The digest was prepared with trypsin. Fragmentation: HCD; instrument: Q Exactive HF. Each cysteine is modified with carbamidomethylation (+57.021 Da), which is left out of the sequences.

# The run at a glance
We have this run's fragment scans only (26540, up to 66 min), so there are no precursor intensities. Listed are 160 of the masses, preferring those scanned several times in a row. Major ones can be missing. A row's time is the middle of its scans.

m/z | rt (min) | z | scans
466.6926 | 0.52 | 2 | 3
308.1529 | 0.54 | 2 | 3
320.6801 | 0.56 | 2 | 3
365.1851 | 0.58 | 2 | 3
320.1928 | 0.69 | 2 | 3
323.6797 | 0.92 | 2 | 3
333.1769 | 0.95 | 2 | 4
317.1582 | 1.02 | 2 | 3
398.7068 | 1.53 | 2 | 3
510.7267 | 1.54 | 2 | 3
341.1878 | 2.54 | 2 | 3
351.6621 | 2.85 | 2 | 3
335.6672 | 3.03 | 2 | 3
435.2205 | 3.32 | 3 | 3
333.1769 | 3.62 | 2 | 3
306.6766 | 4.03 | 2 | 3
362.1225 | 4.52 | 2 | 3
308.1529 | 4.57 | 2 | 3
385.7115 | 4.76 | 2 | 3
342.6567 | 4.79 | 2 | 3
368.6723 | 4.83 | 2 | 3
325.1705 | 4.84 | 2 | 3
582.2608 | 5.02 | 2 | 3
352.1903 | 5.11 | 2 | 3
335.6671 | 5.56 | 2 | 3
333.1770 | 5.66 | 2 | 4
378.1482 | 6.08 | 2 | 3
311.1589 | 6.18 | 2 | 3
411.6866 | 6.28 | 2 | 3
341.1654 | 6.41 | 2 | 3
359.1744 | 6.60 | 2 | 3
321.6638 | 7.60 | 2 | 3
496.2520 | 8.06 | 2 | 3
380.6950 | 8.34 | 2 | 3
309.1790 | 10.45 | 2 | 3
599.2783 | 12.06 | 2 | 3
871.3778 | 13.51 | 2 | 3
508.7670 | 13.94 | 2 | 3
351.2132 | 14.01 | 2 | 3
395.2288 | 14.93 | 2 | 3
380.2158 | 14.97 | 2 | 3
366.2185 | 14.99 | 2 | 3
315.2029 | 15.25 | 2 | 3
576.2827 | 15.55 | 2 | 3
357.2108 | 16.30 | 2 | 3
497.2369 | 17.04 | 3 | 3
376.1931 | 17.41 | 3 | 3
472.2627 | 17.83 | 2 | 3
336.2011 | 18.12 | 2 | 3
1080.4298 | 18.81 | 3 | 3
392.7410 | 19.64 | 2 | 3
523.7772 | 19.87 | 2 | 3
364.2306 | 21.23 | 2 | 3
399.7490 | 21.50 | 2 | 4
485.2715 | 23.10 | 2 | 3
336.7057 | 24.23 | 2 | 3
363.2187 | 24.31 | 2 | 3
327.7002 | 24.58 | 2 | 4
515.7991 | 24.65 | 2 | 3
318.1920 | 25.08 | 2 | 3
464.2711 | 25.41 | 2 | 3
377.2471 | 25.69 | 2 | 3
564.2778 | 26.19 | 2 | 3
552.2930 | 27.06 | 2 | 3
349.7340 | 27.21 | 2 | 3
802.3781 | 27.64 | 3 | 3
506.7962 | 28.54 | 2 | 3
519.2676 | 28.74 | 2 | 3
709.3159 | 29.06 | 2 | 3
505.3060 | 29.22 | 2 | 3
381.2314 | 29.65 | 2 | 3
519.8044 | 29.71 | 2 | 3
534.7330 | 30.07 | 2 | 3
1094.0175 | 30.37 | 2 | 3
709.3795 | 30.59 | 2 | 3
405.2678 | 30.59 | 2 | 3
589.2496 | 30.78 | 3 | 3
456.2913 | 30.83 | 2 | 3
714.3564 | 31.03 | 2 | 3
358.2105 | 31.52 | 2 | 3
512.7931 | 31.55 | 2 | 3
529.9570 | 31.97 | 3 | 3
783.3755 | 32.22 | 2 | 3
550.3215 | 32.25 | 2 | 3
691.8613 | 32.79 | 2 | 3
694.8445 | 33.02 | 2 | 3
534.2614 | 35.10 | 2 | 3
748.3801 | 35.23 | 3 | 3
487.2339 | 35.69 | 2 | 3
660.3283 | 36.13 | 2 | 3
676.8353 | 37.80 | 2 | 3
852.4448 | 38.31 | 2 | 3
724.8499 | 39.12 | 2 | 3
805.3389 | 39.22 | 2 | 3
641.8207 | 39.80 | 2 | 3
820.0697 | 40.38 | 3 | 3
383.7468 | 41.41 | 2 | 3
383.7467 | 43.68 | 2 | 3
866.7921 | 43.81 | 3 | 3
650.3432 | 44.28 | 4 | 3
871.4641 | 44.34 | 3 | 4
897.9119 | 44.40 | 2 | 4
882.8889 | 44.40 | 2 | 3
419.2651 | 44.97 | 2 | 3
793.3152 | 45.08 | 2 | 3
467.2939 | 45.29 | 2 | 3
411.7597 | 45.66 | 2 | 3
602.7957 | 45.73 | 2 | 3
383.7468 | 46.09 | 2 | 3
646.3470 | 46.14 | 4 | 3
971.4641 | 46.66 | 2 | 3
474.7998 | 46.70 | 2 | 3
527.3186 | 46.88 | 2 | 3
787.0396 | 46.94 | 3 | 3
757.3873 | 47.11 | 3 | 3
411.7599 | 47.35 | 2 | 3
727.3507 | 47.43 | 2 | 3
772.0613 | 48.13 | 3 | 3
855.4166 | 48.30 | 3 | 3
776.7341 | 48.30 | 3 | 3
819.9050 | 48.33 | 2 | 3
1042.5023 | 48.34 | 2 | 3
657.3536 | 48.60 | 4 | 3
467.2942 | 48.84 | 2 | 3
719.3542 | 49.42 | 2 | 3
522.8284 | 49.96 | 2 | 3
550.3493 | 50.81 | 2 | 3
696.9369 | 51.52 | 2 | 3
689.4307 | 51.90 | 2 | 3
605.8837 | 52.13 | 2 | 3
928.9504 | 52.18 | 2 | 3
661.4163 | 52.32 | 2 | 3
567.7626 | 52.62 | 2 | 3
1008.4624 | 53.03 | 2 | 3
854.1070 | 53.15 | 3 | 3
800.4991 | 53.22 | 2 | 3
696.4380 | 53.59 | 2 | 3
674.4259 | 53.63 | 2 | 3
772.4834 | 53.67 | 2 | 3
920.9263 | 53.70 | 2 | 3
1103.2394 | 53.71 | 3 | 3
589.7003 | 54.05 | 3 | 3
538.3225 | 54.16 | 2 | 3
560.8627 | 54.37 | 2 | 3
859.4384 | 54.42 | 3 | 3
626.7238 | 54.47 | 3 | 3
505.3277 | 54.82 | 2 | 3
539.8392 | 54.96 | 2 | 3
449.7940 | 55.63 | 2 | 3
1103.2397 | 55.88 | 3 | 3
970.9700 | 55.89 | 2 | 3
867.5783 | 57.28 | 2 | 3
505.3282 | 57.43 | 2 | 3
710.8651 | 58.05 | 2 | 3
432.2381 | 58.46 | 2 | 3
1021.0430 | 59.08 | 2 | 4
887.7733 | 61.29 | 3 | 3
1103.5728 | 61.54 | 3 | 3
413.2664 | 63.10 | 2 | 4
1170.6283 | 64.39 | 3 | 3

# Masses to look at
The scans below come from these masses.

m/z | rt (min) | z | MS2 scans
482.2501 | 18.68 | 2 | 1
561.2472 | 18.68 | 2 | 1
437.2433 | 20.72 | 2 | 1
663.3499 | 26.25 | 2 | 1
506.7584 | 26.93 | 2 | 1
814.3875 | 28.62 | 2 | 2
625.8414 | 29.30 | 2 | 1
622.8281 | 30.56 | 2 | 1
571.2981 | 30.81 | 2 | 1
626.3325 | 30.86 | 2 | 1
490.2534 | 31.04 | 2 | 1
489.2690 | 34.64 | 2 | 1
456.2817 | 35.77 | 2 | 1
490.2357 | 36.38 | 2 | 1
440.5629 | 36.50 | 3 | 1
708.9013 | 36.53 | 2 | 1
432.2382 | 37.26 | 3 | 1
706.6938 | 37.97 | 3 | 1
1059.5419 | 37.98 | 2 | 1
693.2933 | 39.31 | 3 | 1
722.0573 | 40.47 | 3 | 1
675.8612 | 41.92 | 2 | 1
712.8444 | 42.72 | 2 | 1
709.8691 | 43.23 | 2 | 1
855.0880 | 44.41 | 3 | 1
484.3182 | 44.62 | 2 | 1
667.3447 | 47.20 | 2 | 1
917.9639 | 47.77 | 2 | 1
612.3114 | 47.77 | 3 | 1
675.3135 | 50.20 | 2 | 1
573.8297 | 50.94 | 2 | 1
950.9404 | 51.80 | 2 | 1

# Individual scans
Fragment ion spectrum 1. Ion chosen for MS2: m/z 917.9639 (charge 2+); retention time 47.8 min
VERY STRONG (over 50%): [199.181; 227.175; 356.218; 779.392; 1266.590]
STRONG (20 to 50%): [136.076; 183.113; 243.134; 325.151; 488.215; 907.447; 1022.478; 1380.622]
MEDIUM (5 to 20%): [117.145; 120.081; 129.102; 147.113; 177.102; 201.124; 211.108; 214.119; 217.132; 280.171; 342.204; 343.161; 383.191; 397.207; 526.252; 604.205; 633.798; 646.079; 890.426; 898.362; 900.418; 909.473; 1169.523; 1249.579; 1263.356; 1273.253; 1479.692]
ID: LLEVNPFDQPGVESYK (prob. 0.99)
Assignments: 1266.590 [y11]; 227.175 [b2]; 779.392 [y7]; 199.181 [a2]; 356.218 [b3]; 1380.622 [y12]; 243.134 [internal LE]; 325.151 [internal EVN-H2O]; 907.447 [y8]; 1022.478 [y9]; 488.215 [internal PFDQ]; 136.076 [imm Y]; 890.426 [y8-NH3]; 397.207 [y3]; 129.102 [y1-H2O]; 526.252 [y4]; 383.191 [internal PGVE]; 1479.692 [y13]; 633.798 [y11++]; 214.119 [internal VN]; 342.204 [internal LEV]; 1249.579 [y11-NH3]; 120.081 [imm F]; 147.113 [y1]; 343.161 [internal EVN]

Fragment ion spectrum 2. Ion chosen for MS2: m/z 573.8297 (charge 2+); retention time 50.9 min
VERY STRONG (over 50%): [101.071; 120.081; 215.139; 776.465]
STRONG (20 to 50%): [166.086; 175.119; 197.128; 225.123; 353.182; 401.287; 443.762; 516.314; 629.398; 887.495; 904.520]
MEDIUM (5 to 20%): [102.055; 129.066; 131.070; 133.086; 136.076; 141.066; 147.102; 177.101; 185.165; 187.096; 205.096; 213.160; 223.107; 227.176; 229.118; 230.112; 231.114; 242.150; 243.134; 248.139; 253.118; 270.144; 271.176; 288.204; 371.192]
ID: ELQFLDLLR (prob. 0.99)
Assignments: 120.081 [imm F]; 776.465 [y6]; 215.139 [a2]; 101.071 [imm Q]; 516.314 [y4]; 353.182 [b3-H2O]; 629.398 [y5]; 401.287 [y3]; 904.520 [y7]; 175.119 [y1]; 443.762 [y7-H2O++]; 225.123 [b2-H2O]; 887.495 [y7-NH3]; 288.204 [y2]; 242.150 [internal LQ]; 227.176 [internal LL]; 243.134 [b2]; 102.055 [a1]; 271.176 [y2-NH3]; 371.192 [b3]; 229.118 [internal LD]

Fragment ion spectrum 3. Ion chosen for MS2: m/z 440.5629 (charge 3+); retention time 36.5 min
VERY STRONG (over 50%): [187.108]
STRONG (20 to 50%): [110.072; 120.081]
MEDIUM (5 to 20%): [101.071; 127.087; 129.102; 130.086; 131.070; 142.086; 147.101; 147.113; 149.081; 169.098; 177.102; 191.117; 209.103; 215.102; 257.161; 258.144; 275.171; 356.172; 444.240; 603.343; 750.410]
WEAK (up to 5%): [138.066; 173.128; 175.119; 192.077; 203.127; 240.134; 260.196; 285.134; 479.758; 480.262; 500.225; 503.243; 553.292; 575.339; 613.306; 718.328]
ID: DVFAHFSQIQK (prob. 0.99)
Assignments: 187.108 [a2]; 120.081 [imm F]; 110.072 [imm H]; 129.102 [y1-H2O]; 444.240 [y7++]; 356.172 [internal FAH]; 147.113 [y1]; 101.071 [imm Q]; 258.144 [y2-NH3]; 130.086 [y1-NH3]; 750.410 [y6]; 209.103 [internal AH]; 215.102 [b2]; 275.171 [y2]; 603.343 [y5]; 257.161 [y2-H2O]; 285.134 [internal HF]; 500.225 [internal HFSQ]; 480.262 [y8++ M+1]; 479.758 [y8++]; 553.292 [y9++]; 503.243 [internal FAHF]

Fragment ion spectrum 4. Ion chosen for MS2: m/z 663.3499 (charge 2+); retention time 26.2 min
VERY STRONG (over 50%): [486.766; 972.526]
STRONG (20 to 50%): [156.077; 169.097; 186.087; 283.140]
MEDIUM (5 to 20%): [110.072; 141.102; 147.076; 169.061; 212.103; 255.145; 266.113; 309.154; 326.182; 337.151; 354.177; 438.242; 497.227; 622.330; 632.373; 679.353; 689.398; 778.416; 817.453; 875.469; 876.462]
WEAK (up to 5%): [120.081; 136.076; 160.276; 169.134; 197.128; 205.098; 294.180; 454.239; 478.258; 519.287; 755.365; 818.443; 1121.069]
ID: ANPAPPVGPALGQH (prob. 0.99)
Assignments: 486.766 [y10++]; 972.526 [y10]; 186.087 [b2]; 283.140 [b3]; 169.097 [internal PA]; 156.077 [y1]; 679.353 [y7]; 212.103 [internal NP]; 875.469 [y9]; 110.072 [imm H]; 141.102 [internal PA-CO]; 337.151 [b4-NH3]; 354.177 [b4]; 255.145 [a3]; 438.242 [y9++]; 326.182 [a4]; 622.330 [y6]; 266.113 [b3-NH3]; 778.416 [y8]; 169.061 [b2-NH3]; 454.239 [y4]; 294.180 [internal PPV]; 169.134 [internal PV-CO]; 197.128 [internal PV]; 478.258 [y10-NH3++]

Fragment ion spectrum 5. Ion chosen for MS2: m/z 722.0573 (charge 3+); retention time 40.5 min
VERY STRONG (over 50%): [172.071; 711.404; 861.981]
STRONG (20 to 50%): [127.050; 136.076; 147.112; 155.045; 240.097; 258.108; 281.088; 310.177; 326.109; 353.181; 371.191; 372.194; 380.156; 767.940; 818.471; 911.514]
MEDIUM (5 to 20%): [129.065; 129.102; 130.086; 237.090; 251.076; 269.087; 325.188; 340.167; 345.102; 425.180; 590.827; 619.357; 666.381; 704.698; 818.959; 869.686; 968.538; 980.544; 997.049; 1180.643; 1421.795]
ID: GNGNVSTIGAITVGKD[Methyl]SIGVYK (prob. 0.65); or GNGNVSTIGAITVGK[Methyl]DSIGVYK (prob. 0.25)
The site of the modification is ambiguous.
Assignments for the leading candidate: 861.981 [y17++]; 172.071 [b2]; 711.404 [y14++]; 310.177 [y2]; 818.471 [y16++]; 767.940 [y15++]; 911.514 [y18++]; 326.109 [b4-NH3]; 147.112 [y1]; 136.076 [imm Y]; 155.045 [b2-NH3]; 980.544 [y9]; 1180.643 [y11]; 1421.795 [y14]; 130.086 [y1-NH3]; 129.102 [y1-H2O]; 968.538 [y19++]; 997.049 [y20++]; 590.827 [y11++]; 425.180 [b5-NH3]; 129.065 [internal GA]; 666.381 [y6]

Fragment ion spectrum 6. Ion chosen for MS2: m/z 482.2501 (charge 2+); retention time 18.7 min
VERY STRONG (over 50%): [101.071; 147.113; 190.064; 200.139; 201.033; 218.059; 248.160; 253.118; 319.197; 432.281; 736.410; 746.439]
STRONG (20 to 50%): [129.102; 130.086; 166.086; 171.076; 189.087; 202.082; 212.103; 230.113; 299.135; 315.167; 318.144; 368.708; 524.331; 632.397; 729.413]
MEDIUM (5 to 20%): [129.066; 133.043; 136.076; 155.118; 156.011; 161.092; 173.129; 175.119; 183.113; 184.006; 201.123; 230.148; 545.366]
ID: GCNSILATK (prob. 0.99)
Assignments: 746.439 [y7]; 218.059 [b2]; 319.197 [y3]; 248.160 [y2]; 432.281 [y4]; 190.064 [a2]; 147.113 [y1]; 129.102 [y1-H2O]; 632.397 [y6]; 315.167 [internal NSI]; 130.086 [y1-NH3]; 729.413 [y7-NH3]; 202.082 [internal NS]; 183.113 [internal SI-H2O]; 545.366 [y5]; 230.148 [y2-H2O]; 201.123 [internal SI]; 173.129 [internal SI-CO]; 133.043 [imm C(cam)]

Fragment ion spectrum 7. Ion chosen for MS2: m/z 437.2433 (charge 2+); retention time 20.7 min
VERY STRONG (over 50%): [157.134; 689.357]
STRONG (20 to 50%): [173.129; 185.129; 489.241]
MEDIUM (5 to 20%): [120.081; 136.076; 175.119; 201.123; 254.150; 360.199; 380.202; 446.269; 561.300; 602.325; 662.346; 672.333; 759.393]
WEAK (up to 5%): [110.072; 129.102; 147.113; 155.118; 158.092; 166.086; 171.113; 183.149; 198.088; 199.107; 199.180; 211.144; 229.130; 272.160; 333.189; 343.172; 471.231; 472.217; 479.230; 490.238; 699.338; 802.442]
ID: ALSIENAR (prob. 0.99)
Assignments: 157.134 [a2]; 689.357 [y6]; 489.241 [y4]; 185.129 [b2]; 173.129 [internal LS-CO]; 602.325 [y5]; 175.119 [y1]; 360.199 [y3]; 201.123 [internal LS]; 254.150 [b3-H2O]; 672.333 [y6-NH3]; 343.172 [y3-NH3]; 158.092 [y1-NH3]; 272.160 [b3]; 229.130 [y2-NH3]; 802.442 [y7]; 471.231 [y4-H2O]; 472.217 [y4-NH3]

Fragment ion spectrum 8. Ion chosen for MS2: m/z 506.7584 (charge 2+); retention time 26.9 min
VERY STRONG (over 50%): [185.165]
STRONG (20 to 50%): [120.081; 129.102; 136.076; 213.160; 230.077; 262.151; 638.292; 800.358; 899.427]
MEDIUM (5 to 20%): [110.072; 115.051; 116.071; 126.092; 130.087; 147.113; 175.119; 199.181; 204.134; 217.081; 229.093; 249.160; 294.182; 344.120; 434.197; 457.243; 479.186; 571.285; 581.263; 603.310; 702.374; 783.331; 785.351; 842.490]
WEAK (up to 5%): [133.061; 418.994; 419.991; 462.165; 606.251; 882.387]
ID: IVNDNYFK (prob. 0.99)
Assignments: 185.165 [a2]; 800.358 [y6]; 136.076 [imm Y]; 120.081 [imm F]; 213.160 [b2]; 129.102 [y1-H2O]; 899.427 [y7]; 230.077 [internal ND]; 294.182 [y2]; 344.120 [internal NDN]; 147.113 [y1]; 571.285 [y4]; 783.331 [y6-NH3]; 130.087 [y1-NH3]; 457.243 [y3]

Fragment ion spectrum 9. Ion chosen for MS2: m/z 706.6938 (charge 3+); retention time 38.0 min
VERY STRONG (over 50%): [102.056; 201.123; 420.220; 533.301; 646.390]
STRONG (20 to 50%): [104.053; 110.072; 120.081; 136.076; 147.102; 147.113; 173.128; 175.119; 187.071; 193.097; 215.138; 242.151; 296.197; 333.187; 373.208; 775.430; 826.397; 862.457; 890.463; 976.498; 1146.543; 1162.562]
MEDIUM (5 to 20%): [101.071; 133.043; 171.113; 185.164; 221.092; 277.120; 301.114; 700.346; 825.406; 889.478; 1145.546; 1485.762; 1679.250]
ID: VTLQGNTEIGENSEILSGTR (prob. 0.99)
Assignments: 646.390 [y6]; 533.301 [y5]; 420.220 [y4]; 102.056 [imm E]; 201.123 [b2]; 173.128 [a2]; 1162.562 [y11]; 976.498 [y9]; 775.430 [y7]; 187.071 [internal GE]; 333.187 [y3]; 862.457 [y8]; 826.397 [b8-NH3]; 175.119 [y1]; 215.138 [internal TL]; 296.197 [b3-H2O]; 1146.543 [y11-NH3 M+1]; 242.151 [internal LQ]; 1145.546 [y11-NH3]; 101.071 [imm Q]; 171.113 [internal IG]; 301.114 [internal GEN]; 825.406 [b8-H2O]

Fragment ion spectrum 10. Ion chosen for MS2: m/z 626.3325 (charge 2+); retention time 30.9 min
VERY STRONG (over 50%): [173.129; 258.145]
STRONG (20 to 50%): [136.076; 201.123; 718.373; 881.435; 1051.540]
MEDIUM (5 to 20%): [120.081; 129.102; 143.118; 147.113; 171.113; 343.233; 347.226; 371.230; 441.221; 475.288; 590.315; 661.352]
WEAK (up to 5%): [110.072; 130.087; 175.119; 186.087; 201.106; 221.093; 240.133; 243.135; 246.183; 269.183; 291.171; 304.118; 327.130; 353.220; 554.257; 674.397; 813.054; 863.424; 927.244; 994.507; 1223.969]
ID: SIGLYGAN[Deamidated]GATVK (prob. 0.99)
Assignments: 173.129 [a2]; 258.145 [b3]; 201.123 [b2]; 136.076 [imm Y]; 881.435 [y9]; 718.373 [y8]; 1051.540 [y11]; 475.288 [y5]; 590.315 [y6]; 143.118 [internal IG-CO]; 147.113 [y1]; 343.233 [a4]; 661.352 [y7]; 171.113 [internal IG]; 347.226 [y3]; 441.221 [y9++]; 371.230 [b4]; 129.102 [y1-H2O]; 130.087 [y1-NH3]; 221.093 [internal YG]; 863.424 [y9-H2O]; 246.183 [y2]; 353.220 [b4-H2O]; 240.133 [b3-H2O]

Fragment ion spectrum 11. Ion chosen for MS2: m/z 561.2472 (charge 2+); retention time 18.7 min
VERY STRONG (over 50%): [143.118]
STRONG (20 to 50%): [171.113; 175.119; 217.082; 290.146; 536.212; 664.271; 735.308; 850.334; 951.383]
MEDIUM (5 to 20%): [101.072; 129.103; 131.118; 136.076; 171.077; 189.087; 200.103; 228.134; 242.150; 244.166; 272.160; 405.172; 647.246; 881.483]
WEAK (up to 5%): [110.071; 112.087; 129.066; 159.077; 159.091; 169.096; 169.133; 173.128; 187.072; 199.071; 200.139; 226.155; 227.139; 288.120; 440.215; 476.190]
ID: GLTDAQMDDR (prob. 0.99)
Assignments: 143.118 [a2]; 735.308 [y6]; 171.113 [b2]; 290.146 [y2]; 951.383 [y8]; 850.334 [y7]; 175.119 [y1]; 664.271 [y5]; 217.082 [internal TD]; 536.212 [y4]; 189.087 [internal TD-CO]; 405.172 [y3]; 200.103 [internal AQ]; 244.166 [a3]; 647.246 [y5-NH3]; 272.160 [b3]; 101.072 [imm Q]; 199.071 [internal TD-H2O]; 288.120 [internal TDA]; 476.190 [y8++]; 159.077 [internal DA-CO]; 440.215 [b5-H2O]; 112.087 [imm R-NH3]; 187.072 [internal DA]

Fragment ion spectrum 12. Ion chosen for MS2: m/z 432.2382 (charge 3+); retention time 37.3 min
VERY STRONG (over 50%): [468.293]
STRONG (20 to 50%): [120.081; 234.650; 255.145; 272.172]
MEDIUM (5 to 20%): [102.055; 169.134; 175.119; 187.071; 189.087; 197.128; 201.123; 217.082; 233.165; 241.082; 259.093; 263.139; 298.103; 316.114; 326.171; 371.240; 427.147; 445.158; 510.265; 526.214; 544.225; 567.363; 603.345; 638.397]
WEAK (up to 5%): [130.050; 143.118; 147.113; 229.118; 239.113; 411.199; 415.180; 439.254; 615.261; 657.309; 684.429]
ID: EGEEVIAVPVPR (prob. 0.99)
Assignments: 468.293 [y4]; 272.172 [y2]; 255.145 [y2-NH3]; 234.650 [y4++]; 169.134 [internal VP-CO]; 175.119 [y1]; 427.147 [b4-H2O]; 638.397 [y6]; 544.225 [b5]; 526.214 [b5-H2O]; 316.114 [b3]; 197.128 [internal VP]; 241.082 [internal EE-H2O]; 298.103 [b3-H2O]; 102.055 [a1]; 187.071 [b2]; 445.158 [b4]; 567.363 [y5]; 259.093 [internal EE]; 371.240 [y3]; 201.123 [internal EV-CO]; 415.180 [internal GEEV]; 229.118 [internal EV]; 657.309 [b6]

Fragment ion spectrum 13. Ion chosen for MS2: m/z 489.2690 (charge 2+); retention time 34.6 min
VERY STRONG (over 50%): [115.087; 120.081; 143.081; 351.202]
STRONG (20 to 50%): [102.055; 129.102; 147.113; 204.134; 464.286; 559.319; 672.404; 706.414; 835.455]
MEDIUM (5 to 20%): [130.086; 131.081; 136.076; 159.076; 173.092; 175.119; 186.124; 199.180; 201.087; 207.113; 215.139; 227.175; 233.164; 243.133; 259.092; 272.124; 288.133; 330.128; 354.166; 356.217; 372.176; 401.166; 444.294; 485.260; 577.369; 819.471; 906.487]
ID: AAEEIIFGK (prob. 0.99)
Assignments: 120.081 [imm F]; 115.087 [a2]; 351.202 [y3]; 143.081 [b2]; 204.134 [y2]; 464.286 [y4]; 835.455 [y7]; 102.055 [imm E]; 129.102 [y1-H2O]; 147.113 [y1]; 706.414 [y6]; 259.092 [internal EE]; 372.176 [internal EEI]; 577.369 [y5]; 201.087 [internal AE]; 173.092 [internal AE-CO]; 906.487 [y8]; 243.133 [internal EI]; 354.166 [internal EEI-H2O]; 272.124 [b3]; 330.128 [internal AEE]; 186.124 [y2-H2O]; 199.180 [internal II-CO]; 227.175 [internal II]; 215.139 [internal EI-CO]; 130.086 [y1-NH3]; 356.217 [internal EII]; 401.166 [b4]; 485.260 [internal EEII]

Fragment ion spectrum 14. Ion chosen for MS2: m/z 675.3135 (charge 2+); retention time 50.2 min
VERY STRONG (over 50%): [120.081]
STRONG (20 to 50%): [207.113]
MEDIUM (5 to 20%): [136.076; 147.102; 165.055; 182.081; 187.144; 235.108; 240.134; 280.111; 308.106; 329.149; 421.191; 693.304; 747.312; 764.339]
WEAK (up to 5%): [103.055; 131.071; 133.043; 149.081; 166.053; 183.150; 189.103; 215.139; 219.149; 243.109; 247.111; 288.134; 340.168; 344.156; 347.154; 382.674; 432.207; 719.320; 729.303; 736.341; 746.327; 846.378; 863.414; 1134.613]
ID: CFITNGAVASFY (prob. 0.99)
Assignments: 120.081 [imm F]; 207.113 [internal SF-CO]; 182.081 [y1]; 329.149 [y2]; 764.339 [b7]; 136.076 [imm Y]; 280.111 [a2]; 308.106 [b2]; 187.144 [internal IT-CO]; 235.108 [internal SF]; 747.312 [b7-NH3]; 421.191 [b3]; 693.304 [b6]; 746.327 [b7-H2O]; 215.139 [internal IT]; 846.378 [b8-NH3]; 863.414 [b8]; 243.109 [internal NGA]; 344.156 [internal TNGA]; 133.043 [a1]; 736.341 [a7]

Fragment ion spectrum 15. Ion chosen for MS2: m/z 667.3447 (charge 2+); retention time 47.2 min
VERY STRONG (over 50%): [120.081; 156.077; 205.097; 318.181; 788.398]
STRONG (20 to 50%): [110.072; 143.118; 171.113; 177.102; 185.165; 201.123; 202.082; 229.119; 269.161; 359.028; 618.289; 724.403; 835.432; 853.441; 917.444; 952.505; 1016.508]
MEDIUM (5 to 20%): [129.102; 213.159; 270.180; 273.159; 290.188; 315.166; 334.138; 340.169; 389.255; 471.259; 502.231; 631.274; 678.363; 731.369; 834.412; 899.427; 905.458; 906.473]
ID: FGIVEGLM[Oxidation]TTIH (prob. 0.99)
Assignments: 120.081 [imm F]; 318.181 [b3]; 205.097 [b2]; 156.077 [y1]; 788.398 [y7]; 917.444 [y8]; 1016.508 [y9]; 185.165 [internal IV-CO]; 177.102 [a2]; 269.161 [y2]; 853.441 [y8-CH4SO]; 143.118 [internal GI-CO]; 201.123 [internal VE-CO]; 724.403 [y7-CH4SO]; 110.072 [imm H]; 618.289 [y5]; 952.505 [y9-CH4SO]; 229.119 [internal VE]; 171.113 [internal GI]; 213.159 [internal IV]; 290.188 [a3]; 471.259 [y4]; 899.427 [y8-H2O]; 270.180 [internal GIV]; 731.369 [y6]

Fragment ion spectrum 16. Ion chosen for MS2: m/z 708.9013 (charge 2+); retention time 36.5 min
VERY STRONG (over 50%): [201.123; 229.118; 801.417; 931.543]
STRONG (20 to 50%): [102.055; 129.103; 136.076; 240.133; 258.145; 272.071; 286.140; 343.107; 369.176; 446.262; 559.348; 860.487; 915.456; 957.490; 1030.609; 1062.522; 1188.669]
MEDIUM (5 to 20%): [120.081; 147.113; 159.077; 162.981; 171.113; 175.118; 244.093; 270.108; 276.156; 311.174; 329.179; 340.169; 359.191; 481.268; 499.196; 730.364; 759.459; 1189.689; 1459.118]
ID: VEGTVATTVIGIEK (prob. 0.99)
Assignments: 201.123 [a2]; 229.118 [b2]; 931.543 [y9]; 369.176 [b4-H2O]; 446.262 [y4]; 1188.669 [y12]; 129.103 [y1-H2O]; 559.348 [y5]; 102.055 [imm E]; 1030.609 [y10]; 258.145 [a3]; 286.140 [b3]; 276.156 [y2]; 147.113 [y1]; 759.459 [y7]; 171.113 [internal VA]; 159.077 [internal GT]

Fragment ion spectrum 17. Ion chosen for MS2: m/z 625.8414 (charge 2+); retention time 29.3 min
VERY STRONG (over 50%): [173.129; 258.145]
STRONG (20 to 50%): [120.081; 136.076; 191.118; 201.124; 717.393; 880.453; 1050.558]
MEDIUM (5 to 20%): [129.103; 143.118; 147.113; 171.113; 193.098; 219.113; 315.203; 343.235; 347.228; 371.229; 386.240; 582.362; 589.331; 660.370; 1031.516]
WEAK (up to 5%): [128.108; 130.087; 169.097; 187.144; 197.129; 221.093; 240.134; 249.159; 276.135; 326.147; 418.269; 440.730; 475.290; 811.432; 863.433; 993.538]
Relative to scan 10, this peptide measures about 0.98 Da lighter. The peaks in common include that scan's b2, b3, b4, y1, y3 and y5. Shifted by that mass, divided by the ion's charge: that scan's y6 to 589.331, y7 to 660.370, y8 to 717.393, y9 to 880.453, y9++ to 440.730.
ID: SIGLYGANGATVK (prob. 0.99)
Assignments: 173.129 [a2]; 258.145 [b3]; 880.453 [y9]; 136.076 [imm Y]; 717.393 [y8]; 201.124 [b2]; 1050.558 [y11]; 143.118 [internal IG-CO]; 147.113 [y1]; 343.235 [a4]; 347.228 [y3]; 589.331 [y6]; 171.113 [internal IG]; 193.098 [internal YG-CO]; 129.103 [y1-H2O]; 371.229 [b4]; 660.370 [y7]; 440.730 [y9++]; 475.290 [y5]; 221.093 [internal YG]; 130.087 [y1-NH3]; 240.134 [b3-H2O]; 418.269 [y4]; 863.433 [y9-NH3]; 993.538 [y10]

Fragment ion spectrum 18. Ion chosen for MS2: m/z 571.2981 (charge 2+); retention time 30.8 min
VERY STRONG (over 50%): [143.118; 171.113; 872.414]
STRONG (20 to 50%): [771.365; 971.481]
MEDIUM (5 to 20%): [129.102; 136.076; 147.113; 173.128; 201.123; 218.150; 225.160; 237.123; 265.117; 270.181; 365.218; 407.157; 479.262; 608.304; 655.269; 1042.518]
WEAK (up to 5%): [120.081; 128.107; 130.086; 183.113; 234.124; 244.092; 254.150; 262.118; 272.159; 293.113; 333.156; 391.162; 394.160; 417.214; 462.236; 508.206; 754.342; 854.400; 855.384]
ID: VAVTYENFAK (prob. 0.99)
Assignments: 171.113 [b2]; 143.118 [a2]; 872.414 [y7]; 771.365 [y6]; 971.481 [y8]; 479.262 [y4]; 608.304 [y5]; 1042.518 [y9]; 201.123 [y2-NH3]; 365.218 [y3]; 136.076 [imm Y]; 237.123 [internal TY-CO]; 218.150 [y2]; 147.113 [y1]; 265.117 [internal TY]; 270.181 [b3]; 129.102 [y1-H2O]; 407.157 [internal YEN]; 120.081 [imm F]; 272.159 [internal AVT]; 508.206 [internal TYEN]; 293.113 [internal YE]; 244.092 [internal EN]; 130.086 [y1-NH3]; 394.160 [internal TYE]; 262.118 [internal NF]; 254.150 [internal AVT-H2O]; 854.400 [y7-H2O]; 754.342 [y6-NH3]; 462.236 [y4-NH3]; 855.384 [y7-NH3]; 333.156 [internal NFA]; 391.162 [internal ENF]; 234.124 [internal NF-CO]

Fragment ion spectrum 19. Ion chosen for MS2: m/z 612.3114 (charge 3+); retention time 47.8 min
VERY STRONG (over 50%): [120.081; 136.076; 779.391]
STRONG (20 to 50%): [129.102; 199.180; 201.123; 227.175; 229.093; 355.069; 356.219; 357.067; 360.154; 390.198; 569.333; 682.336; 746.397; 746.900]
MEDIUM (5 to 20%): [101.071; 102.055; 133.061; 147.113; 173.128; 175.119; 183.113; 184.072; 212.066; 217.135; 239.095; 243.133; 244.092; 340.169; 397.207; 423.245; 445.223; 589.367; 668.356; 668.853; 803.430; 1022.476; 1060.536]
Same neutral mass as scan 1, at another charge and at about the same time. The peaks in common include that scan's b2, b3, y1, y3, y7 and y9.
ID: LLEVNPFDQPGVESYK (prob. 0.99)
Assignments: 120.081 [imm F]; 779.391 [y7]; 136.076 [imm Y]; 199.180 [a2]; 360.154 [internal PFD]; 356.219 [b3]; 227.175 [b2]; 682.336 [y6]; 390.198 [y7++]; 129.102 [y1-H2O]; 569.333 [b5]; 101.071 [imm Q]; 397.207 [y3]; 445.223 [y8-H2O++]; 147.113 [y1]; 1022.476 [y9]; 243.133 [internal LE]; 102.055 [imm E]; 244.092 [internal DQ]

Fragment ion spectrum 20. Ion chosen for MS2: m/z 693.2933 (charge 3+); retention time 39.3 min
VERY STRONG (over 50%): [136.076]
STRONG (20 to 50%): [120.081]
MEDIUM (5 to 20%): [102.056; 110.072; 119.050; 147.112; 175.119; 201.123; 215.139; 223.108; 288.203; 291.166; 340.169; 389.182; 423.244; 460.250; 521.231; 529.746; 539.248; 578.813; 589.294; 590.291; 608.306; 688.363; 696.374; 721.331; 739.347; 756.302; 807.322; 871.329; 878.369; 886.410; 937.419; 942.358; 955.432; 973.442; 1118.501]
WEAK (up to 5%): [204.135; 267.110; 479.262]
ID: EIVHEMFSYADGCTM[Oxidation]SGK (prob. 0.99)
Assignments: 136.076 [imm Y]; 120.081 [imm F]; 955.432 [b8-H2O]; 871.329 [y8]; 756.302 [y7]; 973.442 [b8]; 739.347 [b6]; 110.072 [imm H]; 590.291 [b5-H2O]; 291.166 [y3]; 539.248 [y5]; 886.410 [b7]; 942.358 [y9]; 521.231 [y5-H2O]; 721.331 [b6-H2O]; 878.369 [y9-CH4SO]; 608.306 [b5]; 102.056 [a1]; 1118.501 [b9-H2O]; 147.112 [y1]; 215.139 [a2]; 204.135 [y2]; 479.262 [b4]; 267.110 [internal HE]

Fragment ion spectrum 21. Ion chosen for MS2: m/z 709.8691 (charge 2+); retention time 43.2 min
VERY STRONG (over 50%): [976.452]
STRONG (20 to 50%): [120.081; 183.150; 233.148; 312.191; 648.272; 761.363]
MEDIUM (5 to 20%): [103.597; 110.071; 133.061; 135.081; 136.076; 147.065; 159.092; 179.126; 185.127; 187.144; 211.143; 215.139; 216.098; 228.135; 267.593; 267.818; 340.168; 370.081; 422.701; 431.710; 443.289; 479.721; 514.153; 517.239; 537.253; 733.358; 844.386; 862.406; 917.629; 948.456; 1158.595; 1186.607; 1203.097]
ID: RSESGMITNPITL (prob. 0.99)
Assignments: 976.452 [b9]; 183.150 [internal PI-CO]; 233.148 [y2]; 312.191 [internal PIT]; 648.272 [b6]; 761.363 [b7]; 211.143 [internal PI]; 422.701 [b8-H2O++]; 862.406 [b8]; 1186.607 [b11]; 1158.595 [a11]; 216.098 [internal TN]; 537.253 [b10++]; 844.386 [b8-H2O]; 948.456 [a9]; 479.721 [b9-H2O++]; 431.710 [b8++]; 215.139 [y2-H2O]; 443.289 [y4]; 517.239 [b5]

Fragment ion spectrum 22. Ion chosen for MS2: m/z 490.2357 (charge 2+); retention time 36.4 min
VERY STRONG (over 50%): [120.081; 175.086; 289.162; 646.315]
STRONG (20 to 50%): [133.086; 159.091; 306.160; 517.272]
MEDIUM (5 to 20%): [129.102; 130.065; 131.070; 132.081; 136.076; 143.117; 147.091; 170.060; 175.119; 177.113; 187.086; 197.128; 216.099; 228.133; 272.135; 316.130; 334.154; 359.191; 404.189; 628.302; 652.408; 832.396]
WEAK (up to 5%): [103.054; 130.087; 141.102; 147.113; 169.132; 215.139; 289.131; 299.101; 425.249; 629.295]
ID: FWEIDNR (prob. 0.99)
Assignments: 120.081 [imm F]; 646.315 [y5]; 289.162 [y2]; 306.160 [a2]; 159.091 [imm W]; 517.272 [y4]; 832.396 [y6]; 175.119 [y1]; 334.154 [b2]; 404.189 [y3]; 272.135 [y2-NH3]; 628.302 [y5-H2O]; 316.130 [internal WE]

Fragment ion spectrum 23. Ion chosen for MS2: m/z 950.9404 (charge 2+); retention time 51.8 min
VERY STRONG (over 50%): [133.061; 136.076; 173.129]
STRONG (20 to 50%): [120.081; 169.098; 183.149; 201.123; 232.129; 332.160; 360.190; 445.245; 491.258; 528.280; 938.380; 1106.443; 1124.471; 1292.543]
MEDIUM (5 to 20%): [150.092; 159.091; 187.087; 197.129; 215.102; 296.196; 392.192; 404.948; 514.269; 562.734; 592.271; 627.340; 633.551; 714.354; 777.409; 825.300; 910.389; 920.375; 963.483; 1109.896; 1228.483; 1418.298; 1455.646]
ID: FGFGDGEDIWPAYLTVN (prob. 0.90)
Assignments: 136.076 [imm Y]; 133.061 [y1]; 173.129 [internal TV-CO]; 169.098 [internal PA]; 1124.471 [b10]; 332.160 [internal PAY]; 232.129 [y2]; 201.123 [internal TV]; 120.081 [imm F]; 938.380 [b9]; 1106.443 [b10-H2O]; 1292.543 [b12]; 445.245 [internal PAYL]; 920.375 [b9-H2O]; 825.300 [b8]; 910.389 [a9]; 777.409 [y7]; 963.483 [y8]; 1455.646 [b13]; 159.091 [imm W]; 187.087 [b2-H2O]; 215.102 [y2-NH3]

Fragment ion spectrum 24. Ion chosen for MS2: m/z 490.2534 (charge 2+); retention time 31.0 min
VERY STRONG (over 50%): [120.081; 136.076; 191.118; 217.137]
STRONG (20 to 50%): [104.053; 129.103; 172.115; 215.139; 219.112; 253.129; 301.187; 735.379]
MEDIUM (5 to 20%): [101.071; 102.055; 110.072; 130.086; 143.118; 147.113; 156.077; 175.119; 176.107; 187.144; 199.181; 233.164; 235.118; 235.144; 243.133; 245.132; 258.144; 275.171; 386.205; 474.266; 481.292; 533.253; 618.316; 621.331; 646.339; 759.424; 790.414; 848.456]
ID: MINFNNVK (prob. 0.99)
Assignments: 120.081 [imm F]; 217.137 [a2]; 735.379 [y6]; 104.053 [imm M]; 129.103 [y1-H2O]; 147.113 [y1]; 130.086 [y1-NH3]; 848.456 [y7]; 474.266 [y4]; 621.331 [y5]; 245.132 [b2]

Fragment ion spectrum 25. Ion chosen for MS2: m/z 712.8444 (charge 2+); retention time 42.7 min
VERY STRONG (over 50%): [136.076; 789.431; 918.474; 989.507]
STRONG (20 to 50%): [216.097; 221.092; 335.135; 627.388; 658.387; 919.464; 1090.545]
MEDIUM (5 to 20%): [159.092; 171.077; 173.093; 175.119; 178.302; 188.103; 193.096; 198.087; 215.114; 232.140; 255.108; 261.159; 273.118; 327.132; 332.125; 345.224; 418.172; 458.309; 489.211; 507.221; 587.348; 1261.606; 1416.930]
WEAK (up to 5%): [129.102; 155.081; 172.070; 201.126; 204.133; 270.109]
ID: YGNTAEMAEILGR (prob. 0.99)
Assignments: 136.076 [imm Y]; 989.507 [y9]; 918.474 [y8]; 789.431 [y7]; 658.387 [y6]; 335.135 [b3]; 221.092 [b2]; 216.097 [internal NT]; 175.119 [y1]; 458.309 [y4]; 255.108 [internal GNT-H2O]; 587.348 [y5]; 345.224 [y3]; 232.140 [y2]; 188.103 [internal NT-CO]; 193.096 [a2]; 418.172 [b4-H2O]; 215.114 [y2-NH3]; 489.211 [b5-H2O]; 273.118 [internal GNT]; 332.125 [internal AEM]; 198.087 [internal NT-H2O]; 173.093 [internal TA]; 507.221 [b5]; 155.081 [internal TA-H2O]; 172.070 [internal GN]

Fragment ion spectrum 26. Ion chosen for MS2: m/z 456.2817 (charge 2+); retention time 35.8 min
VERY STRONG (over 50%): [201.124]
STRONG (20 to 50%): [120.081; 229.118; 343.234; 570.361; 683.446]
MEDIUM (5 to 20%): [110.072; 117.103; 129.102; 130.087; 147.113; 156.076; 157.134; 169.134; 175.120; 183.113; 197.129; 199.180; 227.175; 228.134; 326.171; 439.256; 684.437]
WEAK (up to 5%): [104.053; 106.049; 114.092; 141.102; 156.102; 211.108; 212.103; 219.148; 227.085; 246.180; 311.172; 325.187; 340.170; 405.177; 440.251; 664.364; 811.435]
ID: DLILNPVK (prob. 0.95)
Assignments: 201.124 [a2]; 343.234 [y3]; 683.446 [y6]; 229.118 [b2]; 570.361 [y5]; 147.113 [y1]; 228.134 [internal LN]; 129.102 [y1-H2O]; 169.134 [internal PV-CO]; 130.087 [y1-NH3]; 199.180 [internal LI-CO]; 227.175 [internal LI]; 197.129 [internal PV]; 211.108 [b2-H2O]; 440.251 [y4-NH3]; 311.172 [internal NPV]; 212.103 [internal NP]; 246.180 [y2]; 325.187 [internal LNP]

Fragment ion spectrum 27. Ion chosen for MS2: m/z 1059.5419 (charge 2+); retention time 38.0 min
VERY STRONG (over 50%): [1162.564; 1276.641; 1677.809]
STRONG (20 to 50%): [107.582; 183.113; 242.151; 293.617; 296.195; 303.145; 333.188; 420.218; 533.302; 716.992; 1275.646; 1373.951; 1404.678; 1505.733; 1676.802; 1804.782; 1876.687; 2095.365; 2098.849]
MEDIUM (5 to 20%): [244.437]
The same neutral mass as scan 9, at another charge and at about the same time. Recurring here: that scan's y3, y4, y5 and y11.
ID: VTLQGNTEIGENSEILSGTR (prob. 0.90)
Assignments: 1162.564 [y11]; 1677.809 [y16 M+1]; 1676.802 [y16]; 1505.733 [y14]; 1404.678 [y13]; 1275.646 [y12]; 242.151 [internal LQ]; 533.302 [y5]; 333.188 [y3]; 296.195 [b3-H2O]; 420.218 [y4]; 183.113 [b2-H2O]

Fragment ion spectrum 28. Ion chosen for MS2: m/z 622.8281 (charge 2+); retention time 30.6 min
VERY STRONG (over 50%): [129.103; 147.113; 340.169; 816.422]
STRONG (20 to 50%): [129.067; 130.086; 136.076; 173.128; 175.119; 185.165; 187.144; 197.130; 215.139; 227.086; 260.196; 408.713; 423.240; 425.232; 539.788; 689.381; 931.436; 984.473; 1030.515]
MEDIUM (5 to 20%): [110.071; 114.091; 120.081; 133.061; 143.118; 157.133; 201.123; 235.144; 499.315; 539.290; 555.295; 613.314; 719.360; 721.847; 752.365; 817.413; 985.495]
ID: ITVDPSELSQR (prob. 0.99)
Assignments: 816.422 [y7]; 215.139 [b2]; 187.144 [a2]; 175.119 [y1]; 408.713 [y7++]; 197.130 [b2-H2O]; 1030.515 [y9]; 931.436 [y8]; 719.360 [y6]; 613.314 [b6]

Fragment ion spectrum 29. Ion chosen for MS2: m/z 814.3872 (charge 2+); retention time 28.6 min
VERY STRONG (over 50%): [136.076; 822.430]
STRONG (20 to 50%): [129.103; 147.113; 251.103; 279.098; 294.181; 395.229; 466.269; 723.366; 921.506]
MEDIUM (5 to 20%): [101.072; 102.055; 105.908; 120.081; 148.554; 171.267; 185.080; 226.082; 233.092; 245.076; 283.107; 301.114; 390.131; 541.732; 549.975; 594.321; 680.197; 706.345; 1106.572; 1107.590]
ID: YDENGQVVEQATFK (prob. 0.99)
Assignments: 136.076 [imm Y]; 822.430 [y7]; 279.098 [b2]; 921.506 [y8]; 723.366 [y6]; 251.103 [a2]; 147.113 [y1]; 395.229 [y3]; 294.181 [y2]; 129.103 [y1-H2O]; 466.269 [y4]; 1106.572 [y10]; 594.321 [y5]; 301.114 [internal ENG]; 245.076 [internal DE]; 120.081 [imm F]; 706.345 [y6-NH3]; 102.055 [imm E]; 390.131 [b3-H2O]; 101.072 [imm Q]

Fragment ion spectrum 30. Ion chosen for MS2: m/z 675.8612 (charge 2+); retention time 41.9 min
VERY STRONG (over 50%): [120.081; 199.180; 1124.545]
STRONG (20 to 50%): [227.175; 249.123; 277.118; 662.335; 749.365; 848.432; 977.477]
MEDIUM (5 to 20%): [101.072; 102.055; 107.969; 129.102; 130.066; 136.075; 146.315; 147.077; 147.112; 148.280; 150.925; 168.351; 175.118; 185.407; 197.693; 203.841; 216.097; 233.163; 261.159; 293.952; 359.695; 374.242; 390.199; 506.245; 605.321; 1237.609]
ID: ILFEVSGVTEEK (prob. 0.99)
Assignments: 199.180 [a2]; 1124.545 [y10]; 120.081 [imm F]; 277.118 [internal FE]; 227.175 [b2]; 848.432 [y8]; 749.365 [y7]; 662.335 [y6]; 249.123 [internal FE-CO]; 977.477 [y9]; 506.245 [y4]; 374.242 [b3]; 129.102 [y1-H2O]; 390.199 [internal LFE]; 233.163 [internal LF-CO]; 147.112 [y1]; 261.159 [internal LF]; 102.055 [imm E]

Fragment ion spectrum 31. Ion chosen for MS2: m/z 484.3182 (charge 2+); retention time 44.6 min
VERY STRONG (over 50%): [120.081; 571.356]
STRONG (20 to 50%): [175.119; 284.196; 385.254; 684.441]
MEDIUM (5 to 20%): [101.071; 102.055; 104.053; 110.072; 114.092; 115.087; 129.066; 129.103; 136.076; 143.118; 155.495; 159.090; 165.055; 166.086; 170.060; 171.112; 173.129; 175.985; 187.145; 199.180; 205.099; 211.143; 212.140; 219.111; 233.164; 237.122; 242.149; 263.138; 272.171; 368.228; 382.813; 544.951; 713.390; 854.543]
ID: LGIISVPLR (prob. 0.99)
Assignments: 571.356 [y5]; 684.441 [y6]; 175.119 [y1]; 385.254 [y3]; 284.196 [b3]; 854.543 [y8]; 171.112 [b2]; 368.228 [y3-NH3]; 143.118 [a2]

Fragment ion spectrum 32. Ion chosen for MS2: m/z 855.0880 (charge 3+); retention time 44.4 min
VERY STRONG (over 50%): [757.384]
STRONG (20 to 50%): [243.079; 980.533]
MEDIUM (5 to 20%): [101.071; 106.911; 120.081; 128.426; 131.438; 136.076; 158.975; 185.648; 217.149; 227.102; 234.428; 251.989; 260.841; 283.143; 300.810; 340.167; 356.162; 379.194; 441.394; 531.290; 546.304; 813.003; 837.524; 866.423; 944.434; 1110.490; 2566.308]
ID: no reliable match

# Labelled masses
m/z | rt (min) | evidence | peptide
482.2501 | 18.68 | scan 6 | GCNSILATK
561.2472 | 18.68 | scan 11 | GLTDAQMDDR
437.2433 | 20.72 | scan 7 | ALSIENAR
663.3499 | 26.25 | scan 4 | ANPAPPVGPALGQH
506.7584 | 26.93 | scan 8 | IVNDNYFK
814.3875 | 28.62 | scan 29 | YDENGQVVEQATFK
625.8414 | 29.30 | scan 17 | SIGLYGANGATVK
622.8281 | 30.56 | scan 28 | ITVDPSELSQR
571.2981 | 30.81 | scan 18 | VAVTYENFAK
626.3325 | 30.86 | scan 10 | SIGLYGAN[Deamidated]GATVK
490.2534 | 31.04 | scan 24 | MINFNNVK
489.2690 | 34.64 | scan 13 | AAEEIIFGK
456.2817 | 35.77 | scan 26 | DLILNPVK
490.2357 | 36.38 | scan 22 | FWEIDNR
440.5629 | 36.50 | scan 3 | DVFAHFSQIQK
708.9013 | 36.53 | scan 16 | VEGTVATTVIGIEK
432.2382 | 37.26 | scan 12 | EGEEVIAVPVPR
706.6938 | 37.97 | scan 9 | VTLQGNTEIGENSEILSGTR
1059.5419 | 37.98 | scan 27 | VTLQGNTEIGENSEILSGTR
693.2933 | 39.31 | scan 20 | EIVHEMFSYADGCTM[Oxidation]SGK
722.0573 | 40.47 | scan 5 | GNGNVSTIGAITVGKD[Methyl]SIGVYK (site uncertain)
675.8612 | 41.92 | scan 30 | ILFEVSGVTEEK
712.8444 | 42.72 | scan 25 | YGNTAEMAEILGR
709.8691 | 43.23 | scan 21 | RSESGMITNPITL
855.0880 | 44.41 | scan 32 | unknown
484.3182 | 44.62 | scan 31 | LGIISVPLR
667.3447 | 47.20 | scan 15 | FGIVEGLM[Oxidation]TTIH
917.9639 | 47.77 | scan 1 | LLEVNPFDQPGVESYK
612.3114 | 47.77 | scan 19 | LLEVNPFDQPGVESYK
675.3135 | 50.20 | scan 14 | CFITNGAVASFY
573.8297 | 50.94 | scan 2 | ELQFLDLLR
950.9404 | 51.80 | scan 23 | FGFGDGEDIWPAYLTVN